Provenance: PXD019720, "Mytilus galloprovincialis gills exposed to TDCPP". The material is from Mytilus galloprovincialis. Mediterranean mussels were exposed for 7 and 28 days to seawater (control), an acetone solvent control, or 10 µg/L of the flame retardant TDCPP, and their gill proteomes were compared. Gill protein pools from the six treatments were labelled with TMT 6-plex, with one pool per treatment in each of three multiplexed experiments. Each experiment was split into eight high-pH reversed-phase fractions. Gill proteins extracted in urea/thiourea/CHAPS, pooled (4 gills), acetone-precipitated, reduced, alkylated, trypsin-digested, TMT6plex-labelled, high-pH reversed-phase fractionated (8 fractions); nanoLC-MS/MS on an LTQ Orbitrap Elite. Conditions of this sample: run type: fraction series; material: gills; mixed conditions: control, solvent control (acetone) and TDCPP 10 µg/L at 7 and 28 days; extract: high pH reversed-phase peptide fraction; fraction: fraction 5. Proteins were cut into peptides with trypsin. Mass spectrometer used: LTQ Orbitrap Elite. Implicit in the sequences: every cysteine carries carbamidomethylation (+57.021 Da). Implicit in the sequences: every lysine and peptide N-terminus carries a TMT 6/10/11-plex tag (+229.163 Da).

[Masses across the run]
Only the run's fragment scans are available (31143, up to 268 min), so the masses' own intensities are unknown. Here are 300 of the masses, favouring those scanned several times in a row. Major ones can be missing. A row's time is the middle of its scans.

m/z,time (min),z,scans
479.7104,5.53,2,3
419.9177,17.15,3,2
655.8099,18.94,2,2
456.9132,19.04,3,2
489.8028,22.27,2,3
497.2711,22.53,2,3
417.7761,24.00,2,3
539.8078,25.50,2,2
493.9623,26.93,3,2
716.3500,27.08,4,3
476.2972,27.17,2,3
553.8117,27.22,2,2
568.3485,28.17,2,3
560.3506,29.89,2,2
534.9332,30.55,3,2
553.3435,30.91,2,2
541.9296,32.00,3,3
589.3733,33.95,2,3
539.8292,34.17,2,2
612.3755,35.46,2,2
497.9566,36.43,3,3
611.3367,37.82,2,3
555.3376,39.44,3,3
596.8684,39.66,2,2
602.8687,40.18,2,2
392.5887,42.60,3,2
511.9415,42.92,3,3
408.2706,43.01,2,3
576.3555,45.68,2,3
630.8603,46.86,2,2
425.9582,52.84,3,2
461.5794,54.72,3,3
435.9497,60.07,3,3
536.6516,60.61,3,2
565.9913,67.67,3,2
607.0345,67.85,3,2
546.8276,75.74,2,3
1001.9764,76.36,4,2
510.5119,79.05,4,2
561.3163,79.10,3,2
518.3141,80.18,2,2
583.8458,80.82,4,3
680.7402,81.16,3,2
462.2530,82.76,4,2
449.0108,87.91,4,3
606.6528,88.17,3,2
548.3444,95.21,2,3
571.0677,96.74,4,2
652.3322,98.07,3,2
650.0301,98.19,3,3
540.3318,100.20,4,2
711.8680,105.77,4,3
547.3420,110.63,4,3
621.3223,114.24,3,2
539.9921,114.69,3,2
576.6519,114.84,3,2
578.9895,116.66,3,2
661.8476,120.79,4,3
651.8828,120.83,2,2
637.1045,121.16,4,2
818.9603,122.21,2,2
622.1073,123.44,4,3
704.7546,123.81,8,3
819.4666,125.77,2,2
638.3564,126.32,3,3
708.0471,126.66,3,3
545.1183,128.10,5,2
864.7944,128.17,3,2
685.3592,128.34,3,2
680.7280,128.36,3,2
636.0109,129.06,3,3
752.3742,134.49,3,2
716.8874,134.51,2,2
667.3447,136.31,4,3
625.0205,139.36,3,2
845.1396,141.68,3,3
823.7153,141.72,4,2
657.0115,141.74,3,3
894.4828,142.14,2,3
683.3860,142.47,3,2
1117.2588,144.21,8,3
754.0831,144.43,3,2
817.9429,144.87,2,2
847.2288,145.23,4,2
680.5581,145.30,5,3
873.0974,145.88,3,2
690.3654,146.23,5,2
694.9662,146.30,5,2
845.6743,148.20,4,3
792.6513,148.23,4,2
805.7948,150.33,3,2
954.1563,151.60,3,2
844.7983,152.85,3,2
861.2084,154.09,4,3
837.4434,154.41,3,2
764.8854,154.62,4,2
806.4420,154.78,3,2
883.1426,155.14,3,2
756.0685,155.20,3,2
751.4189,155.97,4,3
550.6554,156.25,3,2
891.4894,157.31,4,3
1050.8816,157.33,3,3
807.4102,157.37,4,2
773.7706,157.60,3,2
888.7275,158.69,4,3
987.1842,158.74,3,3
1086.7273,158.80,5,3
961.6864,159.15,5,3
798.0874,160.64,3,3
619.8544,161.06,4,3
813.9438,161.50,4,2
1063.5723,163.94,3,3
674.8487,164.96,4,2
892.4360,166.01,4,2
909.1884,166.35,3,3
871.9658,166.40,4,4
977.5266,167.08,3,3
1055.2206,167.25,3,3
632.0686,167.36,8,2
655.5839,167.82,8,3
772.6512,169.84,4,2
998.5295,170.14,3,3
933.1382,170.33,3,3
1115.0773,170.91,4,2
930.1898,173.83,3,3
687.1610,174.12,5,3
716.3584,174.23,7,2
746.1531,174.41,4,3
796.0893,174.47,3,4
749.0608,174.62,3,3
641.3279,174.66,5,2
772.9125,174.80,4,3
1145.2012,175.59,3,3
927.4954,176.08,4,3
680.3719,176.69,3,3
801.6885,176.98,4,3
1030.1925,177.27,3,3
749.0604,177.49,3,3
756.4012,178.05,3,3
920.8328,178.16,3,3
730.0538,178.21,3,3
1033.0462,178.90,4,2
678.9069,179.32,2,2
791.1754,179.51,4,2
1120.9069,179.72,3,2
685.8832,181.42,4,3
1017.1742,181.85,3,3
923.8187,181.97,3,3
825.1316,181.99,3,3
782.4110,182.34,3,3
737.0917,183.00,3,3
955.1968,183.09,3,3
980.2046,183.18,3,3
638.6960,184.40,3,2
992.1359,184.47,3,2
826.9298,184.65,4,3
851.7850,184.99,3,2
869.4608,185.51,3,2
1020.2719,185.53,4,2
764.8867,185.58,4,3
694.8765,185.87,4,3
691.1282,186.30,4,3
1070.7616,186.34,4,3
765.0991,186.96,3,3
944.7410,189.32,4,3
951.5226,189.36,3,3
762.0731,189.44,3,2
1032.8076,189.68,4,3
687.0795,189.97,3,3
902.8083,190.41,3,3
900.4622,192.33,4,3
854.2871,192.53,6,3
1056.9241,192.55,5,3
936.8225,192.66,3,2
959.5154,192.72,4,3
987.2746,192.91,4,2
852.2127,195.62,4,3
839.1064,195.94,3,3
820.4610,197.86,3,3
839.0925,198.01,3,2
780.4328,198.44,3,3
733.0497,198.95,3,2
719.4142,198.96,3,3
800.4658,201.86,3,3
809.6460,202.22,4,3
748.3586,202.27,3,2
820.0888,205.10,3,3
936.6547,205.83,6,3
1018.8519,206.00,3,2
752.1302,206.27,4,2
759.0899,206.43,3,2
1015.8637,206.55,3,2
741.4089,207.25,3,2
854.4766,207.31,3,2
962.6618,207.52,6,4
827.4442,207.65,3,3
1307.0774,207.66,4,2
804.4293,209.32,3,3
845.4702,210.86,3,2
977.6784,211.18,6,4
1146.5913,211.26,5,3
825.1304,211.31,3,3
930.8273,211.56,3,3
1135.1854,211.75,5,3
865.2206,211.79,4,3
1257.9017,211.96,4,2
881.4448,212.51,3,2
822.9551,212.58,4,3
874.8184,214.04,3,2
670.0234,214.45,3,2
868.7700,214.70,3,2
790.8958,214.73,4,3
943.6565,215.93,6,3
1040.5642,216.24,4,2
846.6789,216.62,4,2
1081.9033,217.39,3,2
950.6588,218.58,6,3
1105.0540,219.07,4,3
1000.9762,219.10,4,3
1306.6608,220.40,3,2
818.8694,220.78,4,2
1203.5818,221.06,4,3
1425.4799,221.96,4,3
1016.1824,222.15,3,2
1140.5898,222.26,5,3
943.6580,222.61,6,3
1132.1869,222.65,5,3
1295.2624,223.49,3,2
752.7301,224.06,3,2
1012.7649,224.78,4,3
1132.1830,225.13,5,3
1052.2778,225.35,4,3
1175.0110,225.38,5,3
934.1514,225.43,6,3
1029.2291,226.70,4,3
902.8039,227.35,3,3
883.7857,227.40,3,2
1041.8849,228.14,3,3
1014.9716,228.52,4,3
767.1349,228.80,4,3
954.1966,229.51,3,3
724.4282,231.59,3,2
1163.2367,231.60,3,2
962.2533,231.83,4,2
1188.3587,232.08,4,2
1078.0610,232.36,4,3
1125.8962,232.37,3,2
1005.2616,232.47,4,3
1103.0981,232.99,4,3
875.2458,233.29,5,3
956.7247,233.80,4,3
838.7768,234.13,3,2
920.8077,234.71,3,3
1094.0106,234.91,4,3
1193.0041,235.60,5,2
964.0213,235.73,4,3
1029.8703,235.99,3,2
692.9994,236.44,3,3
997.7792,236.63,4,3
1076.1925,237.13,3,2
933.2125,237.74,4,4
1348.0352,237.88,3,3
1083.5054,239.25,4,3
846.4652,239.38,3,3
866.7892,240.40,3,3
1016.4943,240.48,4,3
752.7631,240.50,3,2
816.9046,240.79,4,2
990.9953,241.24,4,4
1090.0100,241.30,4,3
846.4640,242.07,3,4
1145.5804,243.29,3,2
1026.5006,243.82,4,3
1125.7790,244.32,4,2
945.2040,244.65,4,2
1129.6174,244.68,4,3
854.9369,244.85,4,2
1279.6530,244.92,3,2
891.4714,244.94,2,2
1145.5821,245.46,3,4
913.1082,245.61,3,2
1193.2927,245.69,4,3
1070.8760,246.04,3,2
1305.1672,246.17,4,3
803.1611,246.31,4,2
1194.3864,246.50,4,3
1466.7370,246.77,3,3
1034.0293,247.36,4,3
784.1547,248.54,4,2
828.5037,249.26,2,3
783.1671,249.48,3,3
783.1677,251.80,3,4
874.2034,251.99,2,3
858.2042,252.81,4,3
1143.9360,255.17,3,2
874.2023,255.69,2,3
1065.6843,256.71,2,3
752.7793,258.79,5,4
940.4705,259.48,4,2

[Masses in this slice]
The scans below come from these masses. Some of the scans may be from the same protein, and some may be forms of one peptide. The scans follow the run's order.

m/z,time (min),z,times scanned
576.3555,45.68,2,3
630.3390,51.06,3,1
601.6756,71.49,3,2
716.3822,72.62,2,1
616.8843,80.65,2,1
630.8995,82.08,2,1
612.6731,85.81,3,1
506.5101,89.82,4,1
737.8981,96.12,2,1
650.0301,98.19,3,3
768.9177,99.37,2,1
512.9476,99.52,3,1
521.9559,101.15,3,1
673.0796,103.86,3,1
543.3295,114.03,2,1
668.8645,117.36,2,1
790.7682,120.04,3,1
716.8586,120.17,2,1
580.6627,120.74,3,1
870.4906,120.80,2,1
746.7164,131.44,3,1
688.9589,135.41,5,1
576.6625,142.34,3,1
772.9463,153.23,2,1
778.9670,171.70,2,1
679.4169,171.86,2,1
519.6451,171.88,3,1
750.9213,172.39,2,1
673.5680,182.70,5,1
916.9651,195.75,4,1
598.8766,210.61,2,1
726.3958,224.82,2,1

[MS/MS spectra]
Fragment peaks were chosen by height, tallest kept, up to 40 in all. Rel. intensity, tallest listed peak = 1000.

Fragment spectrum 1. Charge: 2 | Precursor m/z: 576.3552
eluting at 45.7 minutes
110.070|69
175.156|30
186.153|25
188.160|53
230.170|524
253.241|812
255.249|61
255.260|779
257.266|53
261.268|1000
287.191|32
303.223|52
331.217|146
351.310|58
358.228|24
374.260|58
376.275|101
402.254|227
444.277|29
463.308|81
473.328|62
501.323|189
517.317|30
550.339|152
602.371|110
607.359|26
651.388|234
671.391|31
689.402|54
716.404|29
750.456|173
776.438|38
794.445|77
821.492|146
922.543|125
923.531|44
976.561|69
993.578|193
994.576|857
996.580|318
Ion assignments: y(1) +K 376.275, y(2) +S 463.308, y(4) +ST 651.388, y(5) +V 750.456, y(6) +A 821.492, b(1) +T 331.217, b(2) +A 402.254, b(3) +V 501.323, b(5) +ST 689.402, b(6) +S 776.438, b(5)-H2O 671.391, a(1) 303.223, a(2) 374.260, a(3) 473.328, intact tag 230.170
Ranked matches:
- TAVSTSK (55%)
- TAVTSSK (15%)
Source protein: Immunoglobulin subtype domain-containing protein (MGAL_10B077483, A0A8B6CXU0), if the peptide is right

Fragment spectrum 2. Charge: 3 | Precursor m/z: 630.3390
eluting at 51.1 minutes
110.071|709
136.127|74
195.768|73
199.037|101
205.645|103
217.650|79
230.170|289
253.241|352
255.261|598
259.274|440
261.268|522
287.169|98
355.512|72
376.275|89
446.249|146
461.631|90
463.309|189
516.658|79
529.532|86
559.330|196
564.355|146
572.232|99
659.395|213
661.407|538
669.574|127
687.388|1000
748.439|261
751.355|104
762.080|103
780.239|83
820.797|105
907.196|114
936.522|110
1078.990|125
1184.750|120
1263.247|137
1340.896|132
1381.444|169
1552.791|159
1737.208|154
Ion assignments: y(1) +K 376.275, y(2) +S 463.309, y(3) +T 564.355, y(4) +P 661.407, y(5) +S 748.439, y(7) +ST 936.522, b(2) +SE 446.249, b(3) +L 559.330, b(4) +Q 687.388, a(4) 659.395, H immonium 110.071, intact tag 230.170
Ranked matches:
- SELQHESTSPTSK (99%)
Source protein: Pyridoxal-dependent decarboxylase domain-containing protein 1 (MGAL_10B068732, A0A8B6GC89)

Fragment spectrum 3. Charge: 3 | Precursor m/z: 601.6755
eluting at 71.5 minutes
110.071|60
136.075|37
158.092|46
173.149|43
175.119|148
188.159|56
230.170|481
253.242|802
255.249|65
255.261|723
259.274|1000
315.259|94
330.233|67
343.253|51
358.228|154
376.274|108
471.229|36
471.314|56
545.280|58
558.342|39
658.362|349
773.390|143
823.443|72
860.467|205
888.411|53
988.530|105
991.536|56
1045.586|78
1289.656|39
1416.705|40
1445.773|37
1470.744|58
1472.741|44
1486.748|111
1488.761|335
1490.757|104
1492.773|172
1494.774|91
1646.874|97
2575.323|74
Ion assignments: y(1) +R 175.119, y(5) 545.280, y(6) +I 658.362, y(7) +D 773.390, y(8) +D 888.411, y(11) +LSK 1445.773, b(1) +Q 358.228, b(2) +L 471.314, b(3) +S 558.342, y(1)-NH3 158.092, y(4)-NH3 471.229, a(1) 330.233, intact tag 230.170
Ranked matches:
- QLSKDDIGNQAR (99%)
Source protein: Apoptosis regulator BAX (Bax, R4JJI2)

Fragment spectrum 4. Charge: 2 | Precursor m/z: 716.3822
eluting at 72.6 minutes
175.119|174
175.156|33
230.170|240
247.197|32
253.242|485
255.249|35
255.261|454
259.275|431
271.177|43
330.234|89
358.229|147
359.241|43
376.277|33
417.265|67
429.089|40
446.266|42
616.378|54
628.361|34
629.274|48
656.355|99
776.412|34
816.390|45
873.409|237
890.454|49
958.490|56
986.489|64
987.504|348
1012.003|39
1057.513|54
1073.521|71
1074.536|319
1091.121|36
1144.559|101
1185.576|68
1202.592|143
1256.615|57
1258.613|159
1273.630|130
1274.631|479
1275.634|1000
Ion assignments: y(1) +R 175.119, y(3) +AI 359.241, y(4) +S 446.266, y(6) +GL 616.378, y(7) +C 776.412, y(8) +N 890.454, y(9) +P 987.504, y(10) +S 1074.536, b(1) +Q 358.229, b(4) +SPN 656.355, b(5) +C 816.390, b(6) +G 873.409, b(7) +L 986.489, b(8) +S 1073.521, b(9) +A 1144.559, y(2)-NH3 271.177, y(10)-NH3 1057.513, a(1) 330.234, a(2) 417.265, a(4) 628.361, PNCGLS internal 629.274, intact tag 230.170
Ranked matches:
- QSPNCGLSAIR (99%)
Source protein: Uncharacterized protein (MGAL_10B025309, A0A8B6GM70)

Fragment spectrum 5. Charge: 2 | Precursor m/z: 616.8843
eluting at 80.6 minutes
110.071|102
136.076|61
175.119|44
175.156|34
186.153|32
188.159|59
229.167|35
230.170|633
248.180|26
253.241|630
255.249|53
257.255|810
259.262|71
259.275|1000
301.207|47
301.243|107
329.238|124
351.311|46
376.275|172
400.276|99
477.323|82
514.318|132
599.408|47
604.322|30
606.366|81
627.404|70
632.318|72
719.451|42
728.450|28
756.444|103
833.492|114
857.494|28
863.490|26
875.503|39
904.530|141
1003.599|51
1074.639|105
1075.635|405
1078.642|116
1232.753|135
Ion assignments: y(1) +K 376.275, y(2) +T 477.323, y(3) +E 606.366, y(4) +I 719.451, y(5) +N 833.492, y(6) +A 904.530, b(1) +V 329.238, b(2) +A 400.276, b(3) +N 514.318, b(4) +I 627.404, b(5) +E 756.444, b(6) +T 857.494, a(1) 301.243, a(4) 599.408, a(5) 728.450, prec 1232.753, intact tag 230.170
Ranked matches:
- VANIETK (99%)
Source protein: Uncharacterized protein (MGAL_10B077433, A0A8B6HE32)

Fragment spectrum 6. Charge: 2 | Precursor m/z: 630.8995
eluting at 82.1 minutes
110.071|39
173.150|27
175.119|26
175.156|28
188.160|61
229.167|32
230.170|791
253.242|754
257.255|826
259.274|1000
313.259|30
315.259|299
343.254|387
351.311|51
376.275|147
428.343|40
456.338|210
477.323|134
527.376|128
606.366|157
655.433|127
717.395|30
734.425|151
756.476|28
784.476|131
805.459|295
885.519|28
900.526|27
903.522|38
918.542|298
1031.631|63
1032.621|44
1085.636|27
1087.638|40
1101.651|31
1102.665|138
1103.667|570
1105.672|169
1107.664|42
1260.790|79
Ion assignments: y(1) +K 376.275, y(2) +T 477.323, y(3) +Q[Deamidated] 606.366, y(4) +Q 734.425, y(5) +A 805.459, y(6) +L 918.542, b(1) +L 343.254, b(2) +L 456.338, b(3) +A 527.376, b(4) +Q 655.433, b(5) +Q[Deamidated] 784.476, b(6) +T 885.519, y(4)-NH3 717.395, y(6)-H2O 900.526, a(1) 315.259, a(2) 428.343, a(5) 756.476, prec 1260.790, intact tag 230.170
Ranked matches:
- LLAQQ[Deamidated]TK (99%)
Source protein: Myosin heavy chain 6/7 (MGAL_10B040687, A0A8B6E7F9)

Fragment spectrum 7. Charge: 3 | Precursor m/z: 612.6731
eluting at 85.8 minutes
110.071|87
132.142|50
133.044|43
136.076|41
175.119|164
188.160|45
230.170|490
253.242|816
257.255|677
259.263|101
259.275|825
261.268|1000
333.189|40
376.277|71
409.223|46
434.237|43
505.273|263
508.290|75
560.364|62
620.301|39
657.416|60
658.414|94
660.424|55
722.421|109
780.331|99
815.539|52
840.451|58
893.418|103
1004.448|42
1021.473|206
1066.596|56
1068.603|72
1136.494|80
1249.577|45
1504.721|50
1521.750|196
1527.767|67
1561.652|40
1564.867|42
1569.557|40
Ion assignments: y(1) +R 175.119, y(3) +SA 333.189, y(4) +T 434.237, y(5) +A 505.273, y(6) +D 620.301, y(7) +C 780.331, y(8) +L 893.418, y(9) +Q 1021.473, y(10) +D 1136.494, y(11) +L 1249.577, b(3) +KLD 815.539, y(9)-NH3 1004.448, C(cam) immonium 133.044, intact tag 230.170
Ranked matches:
- KLDQLCDATSAR (99%)
Source protein: Nesprin-1 (MGAL_10B084131, A0A8B6BKF2)

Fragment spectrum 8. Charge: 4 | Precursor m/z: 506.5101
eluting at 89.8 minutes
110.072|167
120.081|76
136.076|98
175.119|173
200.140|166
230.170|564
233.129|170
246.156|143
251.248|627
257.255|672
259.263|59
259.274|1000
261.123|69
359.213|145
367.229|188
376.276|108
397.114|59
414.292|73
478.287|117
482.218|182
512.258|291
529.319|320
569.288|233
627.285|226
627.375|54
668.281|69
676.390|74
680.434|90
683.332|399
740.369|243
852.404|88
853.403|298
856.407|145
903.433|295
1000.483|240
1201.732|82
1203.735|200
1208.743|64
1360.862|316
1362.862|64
Ion assignments: y(1) +R 175.119, y(2) +A 246.156, y(4) +HE 512.258, y(5) +D 627.285, y(6) +L 740.369, y(7) +Y 903.433, y(8) +P 1000.483, b(1) +H 367.229, b(3) +SD 569.288, b(4) +N 683.332, H immonium 110.072, Y immonium 136.076, intact tag 230.170
Ranked matches:
- HSDNINLPYLDHEAR (99%)
Source protein: Ciliary microtubule inner protein 2C (MGAL_10B076447, A0A8B6CXZ8)

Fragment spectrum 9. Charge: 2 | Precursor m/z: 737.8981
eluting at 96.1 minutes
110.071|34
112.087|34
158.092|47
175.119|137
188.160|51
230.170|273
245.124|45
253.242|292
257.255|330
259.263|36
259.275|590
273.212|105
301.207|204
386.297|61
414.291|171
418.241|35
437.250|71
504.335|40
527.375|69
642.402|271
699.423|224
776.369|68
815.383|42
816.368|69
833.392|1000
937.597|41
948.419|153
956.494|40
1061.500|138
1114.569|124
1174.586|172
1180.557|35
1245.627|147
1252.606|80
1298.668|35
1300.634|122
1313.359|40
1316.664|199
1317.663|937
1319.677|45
Ion assignments: y(1) +R 175.119, y(4) +GVS 418.241, y(7) +PCT 776.369, y(8) +G 833.392, y(9) +D 948.419, y(10) +I 1061.500, y(11) +L 1174.586, b(1) +A 301.207, b(2) +L 414.291, b(3) +I 527.375, b(4) +D 642.402, b(5) +G 699.423, b(9) 1114.569, y(1)-NH3 158.092, y(2)-NH3 245.124, y(8)-H2O 815.383, y(8)-NH3 816.368, a(1) 273.212, a(2) 386.297, R-NH3 immonium 112.087, intact tag 230.170
Ranked matches:
- ALIDGPCTGVSR (99%)
Source protein: Large ribosomal subunit protein eL14 (MGAL_10B086281, A0A8B6G756)

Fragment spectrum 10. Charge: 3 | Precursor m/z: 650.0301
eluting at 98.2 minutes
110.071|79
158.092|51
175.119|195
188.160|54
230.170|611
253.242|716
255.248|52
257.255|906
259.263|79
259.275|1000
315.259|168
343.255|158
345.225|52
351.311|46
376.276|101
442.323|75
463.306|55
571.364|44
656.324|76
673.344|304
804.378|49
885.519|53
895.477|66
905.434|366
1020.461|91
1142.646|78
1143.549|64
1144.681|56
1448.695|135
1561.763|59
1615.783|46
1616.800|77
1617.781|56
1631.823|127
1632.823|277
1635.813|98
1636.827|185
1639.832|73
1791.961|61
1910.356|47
Ion assignments: y(1) +R 175.119, y(3) +GI 345.225, y(6) +PAC 673.344, y(7) +M 804.378, y(8) +T 905.434, y(9) +D 1020.461, b(1) +I 343.255, b(2) +V 442.323, b(3) +E 571.364, y(1)-NH3 158.092, y(6)-NH3 656.324, a(1) 315.259, intact tag 230.170
Ranked matches:
- IVEKDTMPACGIR (99%)
Source protein: RNA helicase (MGAL_10B055358, A0A8B6C6W9)

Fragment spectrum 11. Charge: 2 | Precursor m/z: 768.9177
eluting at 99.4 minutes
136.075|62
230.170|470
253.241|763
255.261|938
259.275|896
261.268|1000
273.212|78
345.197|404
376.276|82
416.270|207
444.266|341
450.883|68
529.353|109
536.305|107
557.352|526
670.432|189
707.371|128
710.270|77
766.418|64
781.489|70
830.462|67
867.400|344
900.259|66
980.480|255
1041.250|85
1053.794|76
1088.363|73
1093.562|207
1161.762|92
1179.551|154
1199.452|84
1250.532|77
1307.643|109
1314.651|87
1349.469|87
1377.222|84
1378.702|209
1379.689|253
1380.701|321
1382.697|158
Ion assignments: y(1) +K 376.276, y(2) +C 536.305, y(4) +GN 707.371, y(5) +C 867.400, y(6) +I 980.480, y(7) +L 1093.562, b(1) +D 345.197, b(2) +V 444.266, b(3) +L 557.352, b(4) +I 670.432, b(5) +C 830.462, a(2) 416.270, a(3) 529.353, intact tag 230.170
Ranked matches:
- DVLICGNCK (99%)
Source protein: RRM domain-containing protein (MGAL_10B048552, A0A8B6E7S3)

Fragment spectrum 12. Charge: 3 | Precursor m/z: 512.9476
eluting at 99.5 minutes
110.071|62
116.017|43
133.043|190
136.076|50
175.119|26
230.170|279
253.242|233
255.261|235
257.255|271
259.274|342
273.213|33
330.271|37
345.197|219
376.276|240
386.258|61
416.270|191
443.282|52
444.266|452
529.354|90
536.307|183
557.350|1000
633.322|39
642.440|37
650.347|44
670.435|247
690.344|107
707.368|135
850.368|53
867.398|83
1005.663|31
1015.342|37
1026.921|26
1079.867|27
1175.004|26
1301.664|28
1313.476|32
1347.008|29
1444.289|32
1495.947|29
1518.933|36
The same neutral mass as scan 11, at another charge and at about the same time. Shared peaks include scan 11's b(1), b(2), b(3), b(4), y(1), y(2), y(4) and y(5).
Ion assignments: y(1) +K 376.276, y(2) +C 536.307, y(3) +N 650.347, y(4) +G 707.368, y(5) +C 867.398, b(1) +D 345.197, b(2) +V 444.266, b(3) +L 557.350, b(4) +I 670.435, y(3)-NH3 633.322, y(4)-NH3 690.344, y(5)-NH3 850.368, a(2) 416.270, a(3) 529.354, a(4) 642.440, C(cam) immonium 133.043, intact tag 230.170
Ranked matches:
- DVLICGNCK (99%)
Source protein: RRM domain-containing protein (MGAL_10B048552, A0A8B6E7S3)

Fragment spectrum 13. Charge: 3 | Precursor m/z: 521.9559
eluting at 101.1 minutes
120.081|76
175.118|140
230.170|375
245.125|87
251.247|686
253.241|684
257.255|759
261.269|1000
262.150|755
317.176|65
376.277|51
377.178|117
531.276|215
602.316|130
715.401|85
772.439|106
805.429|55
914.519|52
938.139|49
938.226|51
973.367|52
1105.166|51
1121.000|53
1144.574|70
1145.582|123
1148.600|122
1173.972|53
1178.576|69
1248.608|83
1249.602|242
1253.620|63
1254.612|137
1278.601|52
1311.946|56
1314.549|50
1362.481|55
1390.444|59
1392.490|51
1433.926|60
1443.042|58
Ion assignments: y(1) +R 175.118, y(2) +S 262.150, y(3) +D 377.178, y(8) 1148.600, b(2) +WD 531.276, b(3) +A 602.316, b(4) +L 715.401, y(2)-NH3 245.125, intact tag 230.170
Ranked matches:
- WDALKDDSR (99%)
Source protein: RNA helicase (MGAL_10B055358, A0A8B6C6W9)

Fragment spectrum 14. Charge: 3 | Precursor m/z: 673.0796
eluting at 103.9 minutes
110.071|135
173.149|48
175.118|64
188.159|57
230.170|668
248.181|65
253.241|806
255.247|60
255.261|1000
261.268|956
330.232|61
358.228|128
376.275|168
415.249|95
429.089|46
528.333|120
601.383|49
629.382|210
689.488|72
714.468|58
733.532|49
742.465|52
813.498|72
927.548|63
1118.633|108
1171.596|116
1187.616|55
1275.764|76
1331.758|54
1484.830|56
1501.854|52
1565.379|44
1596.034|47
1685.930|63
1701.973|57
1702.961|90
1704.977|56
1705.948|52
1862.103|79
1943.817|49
Ion assignments: y(1) +K 376.275, y(2) +K 733.532, y(7) 1275.764, b(1) +Q 358.228, b(2) +G 415.249, b(3) +I 528.333, b(4) +T 629.382, b(5) +I 742.465, b(6) +A 813.498, b(7) +N 927.548, a(1) 330.232, a(4) 601.383, a(5) 714.468, intact tag 230.170
Ranked matches:
- QGITIANEDLKK (99%)
Source protein: Pyridoxal-dependent decarboxylase domain-containing protein 1 (MGAL_10B068732, A0A8B6GC89)

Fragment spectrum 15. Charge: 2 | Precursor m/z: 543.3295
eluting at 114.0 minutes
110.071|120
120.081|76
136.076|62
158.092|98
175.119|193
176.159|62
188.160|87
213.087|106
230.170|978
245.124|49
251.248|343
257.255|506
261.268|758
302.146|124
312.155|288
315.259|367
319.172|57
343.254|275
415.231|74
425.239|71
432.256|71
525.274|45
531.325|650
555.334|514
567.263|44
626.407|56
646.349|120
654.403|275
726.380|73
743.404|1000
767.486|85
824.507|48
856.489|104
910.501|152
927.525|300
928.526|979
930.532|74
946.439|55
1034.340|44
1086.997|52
Ion assignments: y(1) +R 175.119, y(3) +GS 319.172, y(4) +I 432.256, y(5) +V 531.325, y(6) +D 646.349, y(7) +P 743.404, b(1) +L 343.254, b(3) +PD 555.334, b(4) +V 654.403, b(5) +I 767.486, b(6) +G 824.507, y(1)-NH3 158.092, y(2)-NH3 245.124, y(3)-NH3 302.146, y(4)-NH3 415.231, y(7)-NH3 726.380, a(1) 315.259, a(4) 626.407, PD internal 213.087, PDV internal 312.155, PDVI internal 425.239, intact tag 230.170
Ranked matches:
- LPDVIGSR (99%)
Source protein: NAD-dependent epimerase/dehydratase domain-containing protein (MGAL_10B057616, A0A8B6HBX5)

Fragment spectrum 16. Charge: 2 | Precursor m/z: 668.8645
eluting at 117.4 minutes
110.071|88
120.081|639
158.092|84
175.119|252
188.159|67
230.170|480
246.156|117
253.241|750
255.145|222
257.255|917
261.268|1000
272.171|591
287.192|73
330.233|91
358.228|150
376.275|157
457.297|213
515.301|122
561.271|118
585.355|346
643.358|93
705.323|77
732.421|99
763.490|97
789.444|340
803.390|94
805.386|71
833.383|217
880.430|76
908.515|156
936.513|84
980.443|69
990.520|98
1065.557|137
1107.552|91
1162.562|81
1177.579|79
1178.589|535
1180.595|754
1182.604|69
Ion assignments: y(1) +R 175.119, y(2) +P 272.171, y(7) 880.430, b(1) +G 287.192, b(2) +A 358.228, b(3) +V 457.297, b(4) +Q 585.355, b(5) +F 732.421, b(6) +G 789.444, b(7) +F 936.513, b(8) +E 1065.557, y(1)-NH3 158.092, y(2)-NH3 255.145, a(2) 330.233, a(7) 908.515, F immonium 120.081, intact tag 230.170
Ranked matches:
- GAVQFGFEPR (99%)
Source protein: Uncharacterized protein (MGAL_10B048713, A0A8B6BMQ0)

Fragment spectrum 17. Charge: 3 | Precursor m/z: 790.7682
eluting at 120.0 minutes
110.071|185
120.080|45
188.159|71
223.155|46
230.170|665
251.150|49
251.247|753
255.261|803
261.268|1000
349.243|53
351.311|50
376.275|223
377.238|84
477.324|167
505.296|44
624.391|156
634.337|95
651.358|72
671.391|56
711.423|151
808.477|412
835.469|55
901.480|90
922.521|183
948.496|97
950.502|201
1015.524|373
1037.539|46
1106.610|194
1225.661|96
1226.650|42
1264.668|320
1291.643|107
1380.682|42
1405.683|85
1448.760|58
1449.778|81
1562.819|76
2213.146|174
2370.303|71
Ion assignments: y(1) +K 376.275, y(2) +T 477.324, y(3) +F 624.391, y(4) +S 711.423, y(5) +P 808.477, y(6) +N 922.521, y(7) +D 1037.539, y(10) +GGL 1264.668, b(1) +F 377.238, b(2) +Q 505.296, b(3) +E 634.337, b(5) +KN[Deamidated] 1106.610, b(9) 1448.760, b(10) +N 1562.819, a(1) 349.243, F immonium 120.080, intact tag 230.170
Ranked matches:
- FQEKN[Deamidated]GGLDNPSFTK (99%)
Source protein: Amino acid transporter (MGAL_10B071630, A0A8B6D7L2)

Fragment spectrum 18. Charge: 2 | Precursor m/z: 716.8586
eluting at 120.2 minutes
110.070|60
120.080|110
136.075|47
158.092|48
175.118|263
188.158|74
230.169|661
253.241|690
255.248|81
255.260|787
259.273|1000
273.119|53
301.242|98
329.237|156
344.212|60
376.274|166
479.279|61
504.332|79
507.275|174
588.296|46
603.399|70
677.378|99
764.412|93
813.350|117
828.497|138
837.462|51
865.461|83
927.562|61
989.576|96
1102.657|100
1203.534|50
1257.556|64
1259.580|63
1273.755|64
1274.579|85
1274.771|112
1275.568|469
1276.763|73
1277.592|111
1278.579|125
Ion assignments: y(1) +R 175.118, y(7) 813.350, b(2) +GG 344.212, b(3) +Y 507.275, b(5) +IG 677.378, b(6) +S 764.412, b(7) +T 865.461, y(1)-NH3 158.092, y(2)-NH3 273.119, a(3) 479.279, a(7) 837.462, F immonium 120.080, Y immonium 136.075, intact tag 230.169
Ranked matches:
- GGYIGSTMFDR (99%)
Source protein: E2 NEDD8-conjugating enzyme (MGAL_10B077453, A0A8B6CLG9)

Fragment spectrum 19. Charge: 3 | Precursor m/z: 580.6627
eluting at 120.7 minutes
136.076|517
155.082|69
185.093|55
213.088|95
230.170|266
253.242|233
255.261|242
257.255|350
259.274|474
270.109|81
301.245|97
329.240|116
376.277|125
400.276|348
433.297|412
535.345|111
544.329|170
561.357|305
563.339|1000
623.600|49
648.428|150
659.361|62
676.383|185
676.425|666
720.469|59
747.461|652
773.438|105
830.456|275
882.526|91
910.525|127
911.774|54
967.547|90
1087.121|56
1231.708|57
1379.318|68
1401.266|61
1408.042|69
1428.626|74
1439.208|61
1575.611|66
Ion assignments: y(1) +K 376.277, y(2) +G 433.297, y(3) +Q 561.357, y(4) +D 676.383, y(5) +P 773.438, y(6) +G 830.456, b(1) +V 329.240, b(2) +A 400.276, b(3) +Y 563.339, b(4) +I 676.425, b(5) +A 747.461, b(6) +Y 910.525, b(7) +G 967.547, y(3)-NH3 544.329, y(4)-NH3 659.361, a(1) 301.245, a(3) 535.345, a(4) 648.428, a(6) 882.526, GP internal 155.082, PD-CO internal 185.093, PD internal 213.088, GPD internal 270.109, Y immonium 136.076, intact tag 230.170
Ranked matches:
- VAYIAYGPDQGK (99%)
Source protein: Large ribosomal subunit protein eL14 (MGAL_10B086281, A0A8B6G756)

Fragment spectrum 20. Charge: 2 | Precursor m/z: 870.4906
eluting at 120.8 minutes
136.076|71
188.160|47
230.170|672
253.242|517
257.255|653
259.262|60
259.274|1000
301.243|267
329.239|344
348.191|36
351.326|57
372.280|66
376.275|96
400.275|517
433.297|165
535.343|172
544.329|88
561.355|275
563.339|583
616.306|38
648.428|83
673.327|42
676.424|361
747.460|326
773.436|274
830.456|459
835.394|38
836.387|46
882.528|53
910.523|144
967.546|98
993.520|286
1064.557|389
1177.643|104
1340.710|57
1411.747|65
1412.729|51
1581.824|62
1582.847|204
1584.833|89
Same neutral mass as scan 19, in a different charge state and at about the same time. Recurring here: scan 19's b(5), b(6), b(7), y(1), y(2), y(3), y(5) and y(6).
Ion assignments: y(1) +K 376.275, y(2) +G 433.297, y(3) +Q 561.355, y(5) +PD 773.436, y(6) +G 830.456, y(7) +Y 993.520, y(8) +A 1064.557, y(9) +I 1177.643, y(10) +Y 1340.710, y(11) +A 1411.747, b(1) +V 329.239, b(2) +A 400.275, b(3) +Y 563.339, b(4) +I 676.424, b(5) +A 747.460, b(6) +Y 910.523, b(7) +G 967.546, y(3)-NH3 544.329, a(1) 301.243, a(2) 372.280, a(3) 535.343, a(4) 648.428, a(6) 882.528, AYI internal 348.191, Y immonium 136.076, intact tag 230.170
Ranked matches:
- VAYIAYGPDQGK (99%)
Source protein: Large ribosomal subunit protein eL14 (MGAL_10B086281, A0A8B6G756)

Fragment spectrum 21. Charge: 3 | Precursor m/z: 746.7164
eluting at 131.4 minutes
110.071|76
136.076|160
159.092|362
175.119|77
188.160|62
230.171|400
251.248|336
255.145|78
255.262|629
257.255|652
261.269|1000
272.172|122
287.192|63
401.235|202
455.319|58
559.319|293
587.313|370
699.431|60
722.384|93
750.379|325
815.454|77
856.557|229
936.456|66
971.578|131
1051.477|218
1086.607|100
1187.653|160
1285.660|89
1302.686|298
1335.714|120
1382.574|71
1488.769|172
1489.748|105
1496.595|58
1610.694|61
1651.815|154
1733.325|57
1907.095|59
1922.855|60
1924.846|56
Ion assignments: y(1) +R 175.119, y(2) +P 272.172, y(5) +NIK 856.557, y(6) +D 971.578, y(7) +D 1086.607, y(8) +T 1187.653, y(9) +D 1302.686, y(10) +W 1488.769, y(11) +Y 1651.815, b(1) +G 287.192, b(2) +N 401.235, b(3) +W 587.313, b(4) +Y 750.379, b(5) +W 936.456, b(6) +D 1051.477, b(9) +TDD 1382.574, y(2)-NH3 255.145, y(9)-NH3 1285.660, a(3) 559.319, a(4) 722.384, KP internal 455.319, Y immonium 136.076, W immonium 159.092, intact tag 230.171
Ranked matches:
- GNWYWDTDDNIKPR (99%)
Source protein: NAD-dependent epimerase/dehydratase domain-containing protein (MGAL_10B057616, A0A8B6HBX5)

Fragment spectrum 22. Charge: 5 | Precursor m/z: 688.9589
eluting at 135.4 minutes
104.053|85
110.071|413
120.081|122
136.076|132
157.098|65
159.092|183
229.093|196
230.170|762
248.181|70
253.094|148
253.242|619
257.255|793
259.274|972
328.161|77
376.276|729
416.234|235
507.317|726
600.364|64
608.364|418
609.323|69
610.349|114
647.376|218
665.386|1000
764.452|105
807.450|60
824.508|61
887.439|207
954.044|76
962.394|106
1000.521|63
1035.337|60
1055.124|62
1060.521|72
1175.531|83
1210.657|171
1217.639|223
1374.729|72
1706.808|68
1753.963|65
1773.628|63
Ion assignments: y(1) +K 376.276, y(2) +M 507.317, y(3) +T 608.364, y(4) +G 665.386, y(5) +V 764.452, b(7) 1217.639, b(7)++ 609.323, y(4)-H2O 647.376, VG internal 157.098, HD internal 253.094, KHD internal 610.349, M immonium 104.053, H immonium 110.071, F immonium 120.081, W immonium 159.092, intact tag 230.170
Ranked matches:
- SKDTPDDVWKHDMFDGDVGTMK (90%)
Source protein: THO complex subunit 4 (MGAL_10B069846, A0A8B6CH34)

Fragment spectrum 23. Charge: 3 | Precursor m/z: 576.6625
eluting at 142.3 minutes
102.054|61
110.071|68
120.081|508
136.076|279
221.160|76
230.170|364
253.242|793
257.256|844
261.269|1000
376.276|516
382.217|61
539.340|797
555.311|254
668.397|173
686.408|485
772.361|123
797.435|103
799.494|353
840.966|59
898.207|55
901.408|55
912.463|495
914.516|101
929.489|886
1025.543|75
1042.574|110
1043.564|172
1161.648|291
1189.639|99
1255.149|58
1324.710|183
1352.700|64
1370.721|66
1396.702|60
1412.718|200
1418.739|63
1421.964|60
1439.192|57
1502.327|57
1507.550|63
Ion assignments: y(1) +K 376.276, y(2) +Y 539.340, y(3) +F 686.408, y(4) +L 799.494, y(5) +D 914.516, y(6) +E 1043.564, b(6) 929.489, b(7) +L 1042.574, b(8) +F 1189.639, b(9) +Y 1352.700, b(3)-NH3 555.311, b(4)-NH3 668.397, b(5)-NH3 797.435, b(6)-NH3 912.463, b(7)-NH3 1025.543, a(8) 1161.648, a(9) 1324.710, E immonium 102.054, F immonium 120.081, Y immonium 136.076, intact tag 230.170
Ranked matches:
- ARDIEDLFYK (99%)
Source protein: Splicing factor, arginine/serine-rich 1/9 (MGAL_10B015778, A0A8B6C5Q8)

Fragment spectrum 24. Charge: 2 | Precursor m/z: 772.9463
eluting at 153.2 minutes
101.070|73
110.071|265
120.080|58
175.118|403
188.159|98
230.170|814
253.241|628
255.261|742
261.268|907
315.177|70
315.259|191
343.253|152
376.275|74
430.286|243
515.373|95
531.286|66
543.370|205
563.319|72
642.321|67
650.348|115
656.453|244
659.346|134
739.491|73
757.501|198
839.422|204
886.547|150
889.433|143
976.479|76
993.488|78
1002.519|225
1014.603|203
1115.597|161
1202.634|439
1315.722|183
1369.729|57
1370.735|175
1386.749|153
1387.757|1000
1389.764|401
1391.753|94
Ion assignments: y(1) +R 175.118, y(4) +LQD 531.286, y(5) +Q 659.346, y(7) +TE 889.433, y(8) +L 1002.519, y(9) +I 1115.597, y(10) +S 1202.634, b(1) +L 343.253, b(2) +S 430.286, b(3) +I 543.370, b(4) +L 656.453, b(5) +T 757.501, b(6) +E 886.547, b(7) +Q 1014.603, y(5)-NH3 642.321, b(5)-H2O 739.491, a(1) 315.259, a(3) 515.373, Q immonium 101.070, intact tag 230.170
Ranked matches:
- LSILTEQLQDR (99%)
Source protein: CAP-Gly domain-containing linker protein 1 (MGAL_10B010417, A0A8B6HH45)

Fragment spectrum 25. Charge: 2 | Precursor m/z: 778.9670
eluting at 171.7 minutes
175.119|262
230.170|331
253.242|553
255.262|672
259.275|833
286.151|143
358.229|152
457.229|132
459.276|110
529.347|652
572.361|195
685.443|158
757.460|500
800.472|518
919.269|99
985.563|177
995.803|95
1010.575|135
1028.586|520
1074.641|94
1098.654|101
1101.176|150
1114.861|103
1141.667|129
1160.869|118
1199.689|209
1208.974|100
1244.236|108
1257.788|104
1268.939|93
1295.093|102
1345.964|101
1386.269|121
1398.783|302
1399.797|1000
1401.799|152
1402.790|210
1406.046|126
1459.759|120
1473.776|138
Ion assignments: y(1) +R 175.119, y(4) +LIQ 529.347, y(6) +LD 757.460, y(8) +LD 985.563, y(9) +L 1098.654, y(10) +T 1199.689, b(1) +Q 358.229, b(2) +T 459.276, b(3) +L 572.361, b(4) +L 685.443, b(5) +D 800.472, b(7) +LD 1028.586, b(8) +L 1141.667, y(2)-NH3 286.151, b(7)-H2O 1010.575, LDLD internal 457.229, intact tag 230.170
Ranked matches:
- QTLLDLDLIQR (99%)
Source protein: Neurexin (MGAL_10B038868, A0A8B6DK71)

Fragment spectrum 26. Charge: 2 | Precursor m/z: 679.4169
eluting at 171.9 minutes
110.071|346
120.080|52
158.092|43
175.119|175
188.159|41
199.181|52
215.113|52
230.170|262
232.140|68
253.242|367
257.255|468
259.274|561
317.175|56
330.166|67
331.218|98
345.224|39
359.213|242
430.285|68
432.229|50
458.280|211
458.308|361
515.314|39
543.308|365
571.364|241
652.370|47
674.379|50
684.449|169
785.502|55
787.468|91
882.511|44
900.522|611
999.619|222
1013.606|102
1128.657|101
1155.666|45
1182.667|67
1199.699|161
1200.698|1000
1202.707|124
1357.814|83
Ion assignments: y(1) +R 175.119, y(2) +G 232.140, y(3) +I 345.224, y(4) +L 458.308, y(6) +TD 674.379, y(7) +L 787.468, y(9) +VL 999.619, b(1) +E 359.213, b(2) +V 458.280, b(3) +L 571.364, b(4) +L 684.449, b(5) +T 785.502, b(6) +D 900.522, b(7) +L 1013.606, y(1)-NH3 158.092, y(2)-NH3 215.113, b(6)-H2O 882.511, a(1) 331.218, a(2) 430.285, prec 1357.814, LTD internal 330.166, intact tag 230.170
Ranked matches:
- EVLLTDLIGR (99%)
Source protein: Fibrinogen C-terminal domain-containing protein (MGAL_10B085149, A0A8B6EST5)

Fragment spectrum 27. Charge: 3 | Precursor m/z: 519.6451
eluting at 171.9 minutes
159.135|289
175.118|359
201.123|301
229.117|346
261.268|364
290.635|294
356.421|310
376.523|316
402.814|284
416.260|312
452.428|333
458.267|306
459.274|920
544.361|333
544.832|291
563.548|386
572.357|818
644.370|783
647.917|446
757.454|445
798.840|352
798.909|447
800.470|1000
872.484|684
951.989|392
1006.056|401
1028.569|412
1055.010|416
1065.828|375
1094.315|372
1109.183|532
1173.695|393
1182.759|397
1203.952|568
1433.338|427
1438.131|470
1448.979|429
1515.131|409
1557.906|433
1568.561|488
Same neutral mass as scan 25, at another charge and at about the same time. The peaks in common include that scan's b(2), b(3), b(5), b(7), y(1) and y(6).
Ion assignments: y(1) +R 175.118, y(3) +IQ 416.260, y(5) +DL 644.370, y(6) +L 757.454, y(7) +D 872.484, b(2) +QT 459.274, b(3) +L 572.357, b(5) +LD 800.470, b(7) +LD 1028.569, a(3) 544.361
Ranked matches:
- QTLLDLDLIQR (99%)
Source protein: Neurexin (MGAL_10B038868, A0A8B6DK71)

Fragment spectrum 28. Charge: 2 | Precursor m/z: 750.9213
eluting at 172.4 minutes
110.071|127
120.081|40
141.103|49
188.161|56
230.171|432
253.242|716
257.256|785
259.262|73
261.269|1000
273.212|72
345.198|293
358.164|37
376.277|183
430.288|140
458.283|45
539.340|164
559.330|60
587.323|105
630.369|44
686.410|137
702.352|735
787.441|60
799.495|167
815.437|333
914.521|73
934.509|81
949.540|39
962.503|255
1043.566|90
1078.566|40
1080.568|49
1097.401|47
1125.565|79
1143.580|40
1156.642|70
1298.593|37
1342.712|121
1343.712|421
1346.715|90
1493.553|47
Against scan 23, this peptide measures about 227.14 Da lighter. The peaks in common include scan 23's y(1), y(2), y(3), y(4), y(5) and y(6). Moved by the same mass: that scan's b(6) to 702.352 (b(4) here), b(7) to 815.437 (b(5) here), b(8) to 962.503 (b(6) here), b(9) to 1125.565 (b(7) here).
Ion assignments: y(1) +K 376.277, y(2) +Y 539.340, y(3) +F 686.410, y(4) +L 799.495, y(5) +D 914.521, y(6) +E 1043.566, y(7) +I 1156.642, b(1) +D 345.198, b(2) +I 458.283, b(3) +E 587.323, b(4) +D 702.352, b(5) +L 815.437, b(6) +F 962.503, b(7) +Y 1125.565, a(2) 430.288, a(3) 559.330, a(5) 787.441, a(6) 934.509, IED internal 358.164, F immonium 120.081, intact tag 230.171
Ranked matches:
- DIEDLFYK (99%)
Source protein: Splicing factor, arginine/serine-rich 1/9 (MGAL_10B015778, A0A8B6C5Q8)

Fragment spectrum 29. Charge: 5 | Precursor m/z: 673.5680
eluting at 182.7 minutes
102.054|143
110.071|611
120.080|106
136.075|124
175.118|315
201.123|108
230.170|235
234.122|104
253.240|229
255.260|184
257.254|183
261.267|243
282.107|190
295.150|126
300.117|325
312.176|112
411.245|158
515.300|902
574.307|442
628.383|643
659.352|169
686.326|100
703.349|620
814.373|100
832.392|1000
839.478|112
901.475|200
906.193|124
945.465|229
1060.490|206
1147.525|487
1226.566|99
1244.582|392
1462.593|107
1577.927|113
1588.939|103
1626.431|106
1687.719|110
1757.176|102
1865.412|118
Ion assignments: y(1) +R 175.118, y(2) +H 312.176, y(3) +V 411.245, y(4) +Y 574.307, y(5) +E 703.349, y(6) +E 832.392, y(7) +I 945.465, y(8) +D 1060.490, y(9) +S 1147.525, y(10) +P 1244.582, b(3) +GLD 515.300, b(4) +I 628.383, b(6) +PN 839.478, y(2)-NH3 295.150, y(5)-NH3 686.326, y(6)-H2O 814.373, y(10)-H2O 1226.566, PSD-H2O internal 282.107, PSD internal 300.117, E immonium 102.054, H immonium 110.071, F immonium 120.080, Y immonium 136.075, intact tag 230.170
Ranked matches:
- GLDIPNVKHVVNFDLPSDIEEYVHR (99%)
Source protein: RNA helicase (MGAL_10B055358, A0A8B6C6W9)

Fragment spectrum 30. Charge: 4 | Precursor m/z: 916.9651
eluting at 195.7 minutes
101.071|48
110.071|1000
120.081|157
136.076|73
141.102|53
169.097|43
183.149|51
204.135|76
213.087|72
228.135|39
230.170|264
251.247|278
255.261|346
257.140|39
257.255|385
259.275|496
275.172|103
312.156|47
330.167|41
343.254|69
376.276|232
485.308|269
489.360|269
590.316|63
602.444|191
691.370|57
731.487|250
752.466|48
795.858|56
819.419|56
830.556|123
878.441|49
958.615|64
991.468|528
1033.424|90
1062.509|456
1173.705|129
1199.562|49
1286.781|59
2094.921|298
Ion assignments: y(1) +K 376.276, y(2) +L 489.360, y(3) +I 602.444, y(4) +E 731.487, y(5) +V 830.556, y(6) +Q 958.615, y(8) +SQ 1173.705, y(9) +L 1286.781, b(1) +I 343.254, b(3) +SC 590.316, b(4) +T 691.370, b(5) +Q 819.419, b(7) +GD 991.468, b(8) +A 1062.509, b(9) +H 1199.562, b(12)++ +FED 795.858, b(16) 2094.921, QV internal 228.135, Q immonium 101.071, H immonium 110.071, F immonium 120.081, intact tag 230.170
Ranked matches:
- ISCTQGDAHFEDFLEDHFLSQQVEILK (99%)
Source protein: Ferritin (MGAL_10B059733, A0A8B6CCH6)

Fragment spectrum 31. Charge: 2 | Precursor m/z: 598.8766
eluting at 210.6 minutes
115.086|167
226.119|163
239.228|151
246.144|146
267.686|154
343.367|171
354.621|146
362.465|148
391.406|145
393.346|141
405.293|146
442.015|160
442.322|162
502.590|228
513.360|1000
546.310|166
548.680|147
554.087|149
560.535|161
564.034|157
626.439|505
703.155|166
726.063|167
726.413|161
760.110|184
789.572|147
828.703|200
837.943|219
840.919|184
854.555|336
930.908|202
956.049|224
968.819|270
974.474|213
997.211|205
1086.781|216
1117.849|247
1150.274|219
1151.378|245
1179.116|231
Ion assignments: y(2) +QV 246.144, b(2) +VL 442.322, b(3) +A 513.360, b(4) +I 626.439, b(6) +LD 854.555
Ranked matches:
- VLAILDPQV (65%)
Source protein: Sulfhydryl light chain (MGAL_10B058084, A0A8B6H183), if the peptide is right

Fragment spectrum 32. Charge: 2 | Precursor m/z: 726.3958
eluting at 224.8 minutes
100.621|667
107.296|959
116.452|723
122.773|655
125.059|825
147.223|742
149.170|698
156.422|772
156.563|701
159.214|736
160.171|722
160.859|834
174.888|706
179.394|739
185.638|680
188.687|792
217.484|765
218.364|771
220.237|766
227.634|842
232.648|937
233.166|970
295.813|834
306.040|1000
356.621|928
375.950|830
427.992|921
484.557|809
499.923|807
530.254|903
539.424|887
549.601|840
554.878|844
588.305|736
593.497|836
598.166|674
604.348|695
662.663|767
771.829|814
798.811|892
Ion assignments: no ion series assigned
Ranked matches: unassigned

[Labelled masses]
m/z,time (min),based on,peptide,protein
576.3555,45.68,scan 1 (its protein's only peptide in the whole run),TAVSTSK (uncertain),"Immunoglobulin subtype domain-containing protein (A0A8B6CXU0), if the peptide is right (rests on one peptide)"
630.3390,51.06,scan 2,SELQHESTSPTSK,Pyridoxal-dependent decarboxylase domain-containing protein 1 (A0A8B6GC89)
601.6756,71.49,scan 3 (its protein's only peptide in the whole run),QLSKDDIGNQAR,Bax (rests on one peptide)
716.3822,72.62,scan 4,QSPNCGLSAIR,Uncharacterized protein (A0A8B6GM70)
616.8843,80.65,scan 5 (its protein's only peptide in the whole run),VANIETK,Uncharacterized protein (A0A8B6HE32) (rests on one peptide)
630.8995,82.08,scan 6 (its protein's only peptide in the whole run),LLAQQ[Deamidated]TK,Myosin heavy chain 6/7 (A0A8B6E7F9) (rests on one peptide)
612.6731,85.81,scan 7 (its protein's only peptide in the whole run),KLDQLCDATSAR,Nesprin-1 (A0A8B6BKF2) (rests on one peptide)
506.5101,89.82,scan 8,HSDNINLPYLDHEAR,Ciliary microtubule inner protein 2C (A0A8B6CXZ8)
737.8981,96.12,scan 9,ALIDGPCTGVSR,Large ribosomal subunit protein eL14 (A0A8B6G756)
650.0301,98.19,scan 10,IVEKDTMPACGIR,RNA helicase (A0A8B6C6W9)
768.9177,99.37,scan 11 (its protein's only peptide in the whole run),DVLICGNCK,RRM domain-containing protein (A0A8B6E7S3) (rests on one peptide)
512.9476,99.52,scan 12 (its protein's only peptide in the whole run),DVLICGNCK,RRM domain-containing protein (A0A8B6E7S3) (rests on one peptide)
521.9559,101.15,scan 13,WDALKDDSR,RNA helicase (A0A8B6C6W9)
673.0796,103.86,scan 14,QGITIANEDLKK,Pyridoxal-dependent decarboxylase domain-containing protein 1 (A0A8B6GC89)
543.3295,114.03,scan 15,LPDVIGSR,NAD-dependent epimerase/dehydratase domain-containing protein (A0A8B6HBX5)
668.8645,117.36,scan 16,GAVQFGFEPR,Uncharacterized protein (A0A8B6BMQ0)
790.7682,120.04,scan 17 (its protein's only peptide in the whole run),FQEKN[Deamidated]GGLDNPSFTK,Amino acid transporter (A0A8B6D7L2) (rests on one peptide)
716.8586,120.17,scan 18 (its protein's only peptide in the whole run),GGYIGSTMFDR,E2 NEDD8-conjugating enzyme (A0A8B6CLG9) (rests on one peptide)
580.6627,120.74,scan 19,VAYIAYGPDQGK,Large ribosomal subunit protein eL14 (A0A8B6G756)
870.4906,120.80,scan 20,VAYIAYGPDQGK,Large ribosomal subunit protein eL14 (A0A8B6G756)
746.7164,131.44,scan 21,GNWYWDTDDNIKPR,NAD-dependent epimerase/dehydratase domain-containing protein (A0A8B6HBX5)
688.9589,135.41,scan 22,SKDTPDDVWKHDMFDGDVGTMK,THO complex subunit 4 (A0A8B6CH34)
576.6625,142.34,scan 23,ARDIEDLFYK,"Splicing factor, arginine/serine-rich 1/9 (A0A8B6C5Q8)"
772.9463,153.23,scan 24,LSILTEQLQDR,CAP-Gly domain-containing linker protein 1 (A0A8B6HH45)
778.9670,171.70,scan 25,QTLLDLDLIQR,Neurexin (A0A8B6DK71)
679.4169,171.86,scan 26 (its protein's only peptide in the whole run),EVLLTDLIGR,Fibrinogen C-terminal domain-containing protein (A0A8B6EST5) (rests on one peptide)
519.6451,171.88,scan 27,QTLLDLDLIQR,Neurexin (A0A8B6DK71)
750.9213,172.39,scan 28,DIEDLFYK,"Splicing factor, arginine/serine-rich 1/9 (A0A8B6C5Q8)"
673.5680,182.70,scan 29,GLDIPNVKHVVNFDLPSDIEEYVHR,RNA helicase (A0A8B6C6W9)
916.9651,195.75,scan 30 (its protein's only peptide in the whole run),ISCTQGDAHFEDFLEDHFLSQQVEILK,Ferritin (A0A8B6CCH6) (rests on one peptide)
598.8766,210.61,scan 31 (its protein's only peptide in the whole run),VLAILDPQV (uncertain),"Sulfhydryl light chain (A0A8B6H183), if the peptide is right (rests on one peptide)"
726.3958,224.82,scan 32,no label,-

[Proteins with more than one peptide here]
- Scans 2 and 14: 2 peptides of Pyridoxal-dependent decarboxylase domain-containing protein 1 (MGAL_10B068732, A0A8B6GC89). These scans cover residues 723-734 and 832-844 of its 883 residues.
- Scans 9, 19 and 20: 2 peptides of Large ribosomal subunit protein eL14 (MGAL_10B086281, A0A8B6G756). These scans cover residues 25-36 and 49-60 of its 164 residues.
- Scans 10, 13 and 29: 3 peptides of RNA helicase (MGAL_10B055358, A0A8B6C6W9). These scans cover residues 222-230, 530-542 and 671-695 of its 820 residues.
- Scans 15 and 21: 2 peptides of NAD-dependent epimerase/dehydratase domain-containing protein (MGAL_10B057616, A0A8B6HBX5). These scans cover residues 55-68 and 190-197 of its 382 residues.
- Scans 23 and 28: 2 peptides of Splicing factor, arginine/serine-rich 1/9 (MGAL_10B015778, A0A8B6C5Q8). These scans cover residues 59-68 of its 292 residues.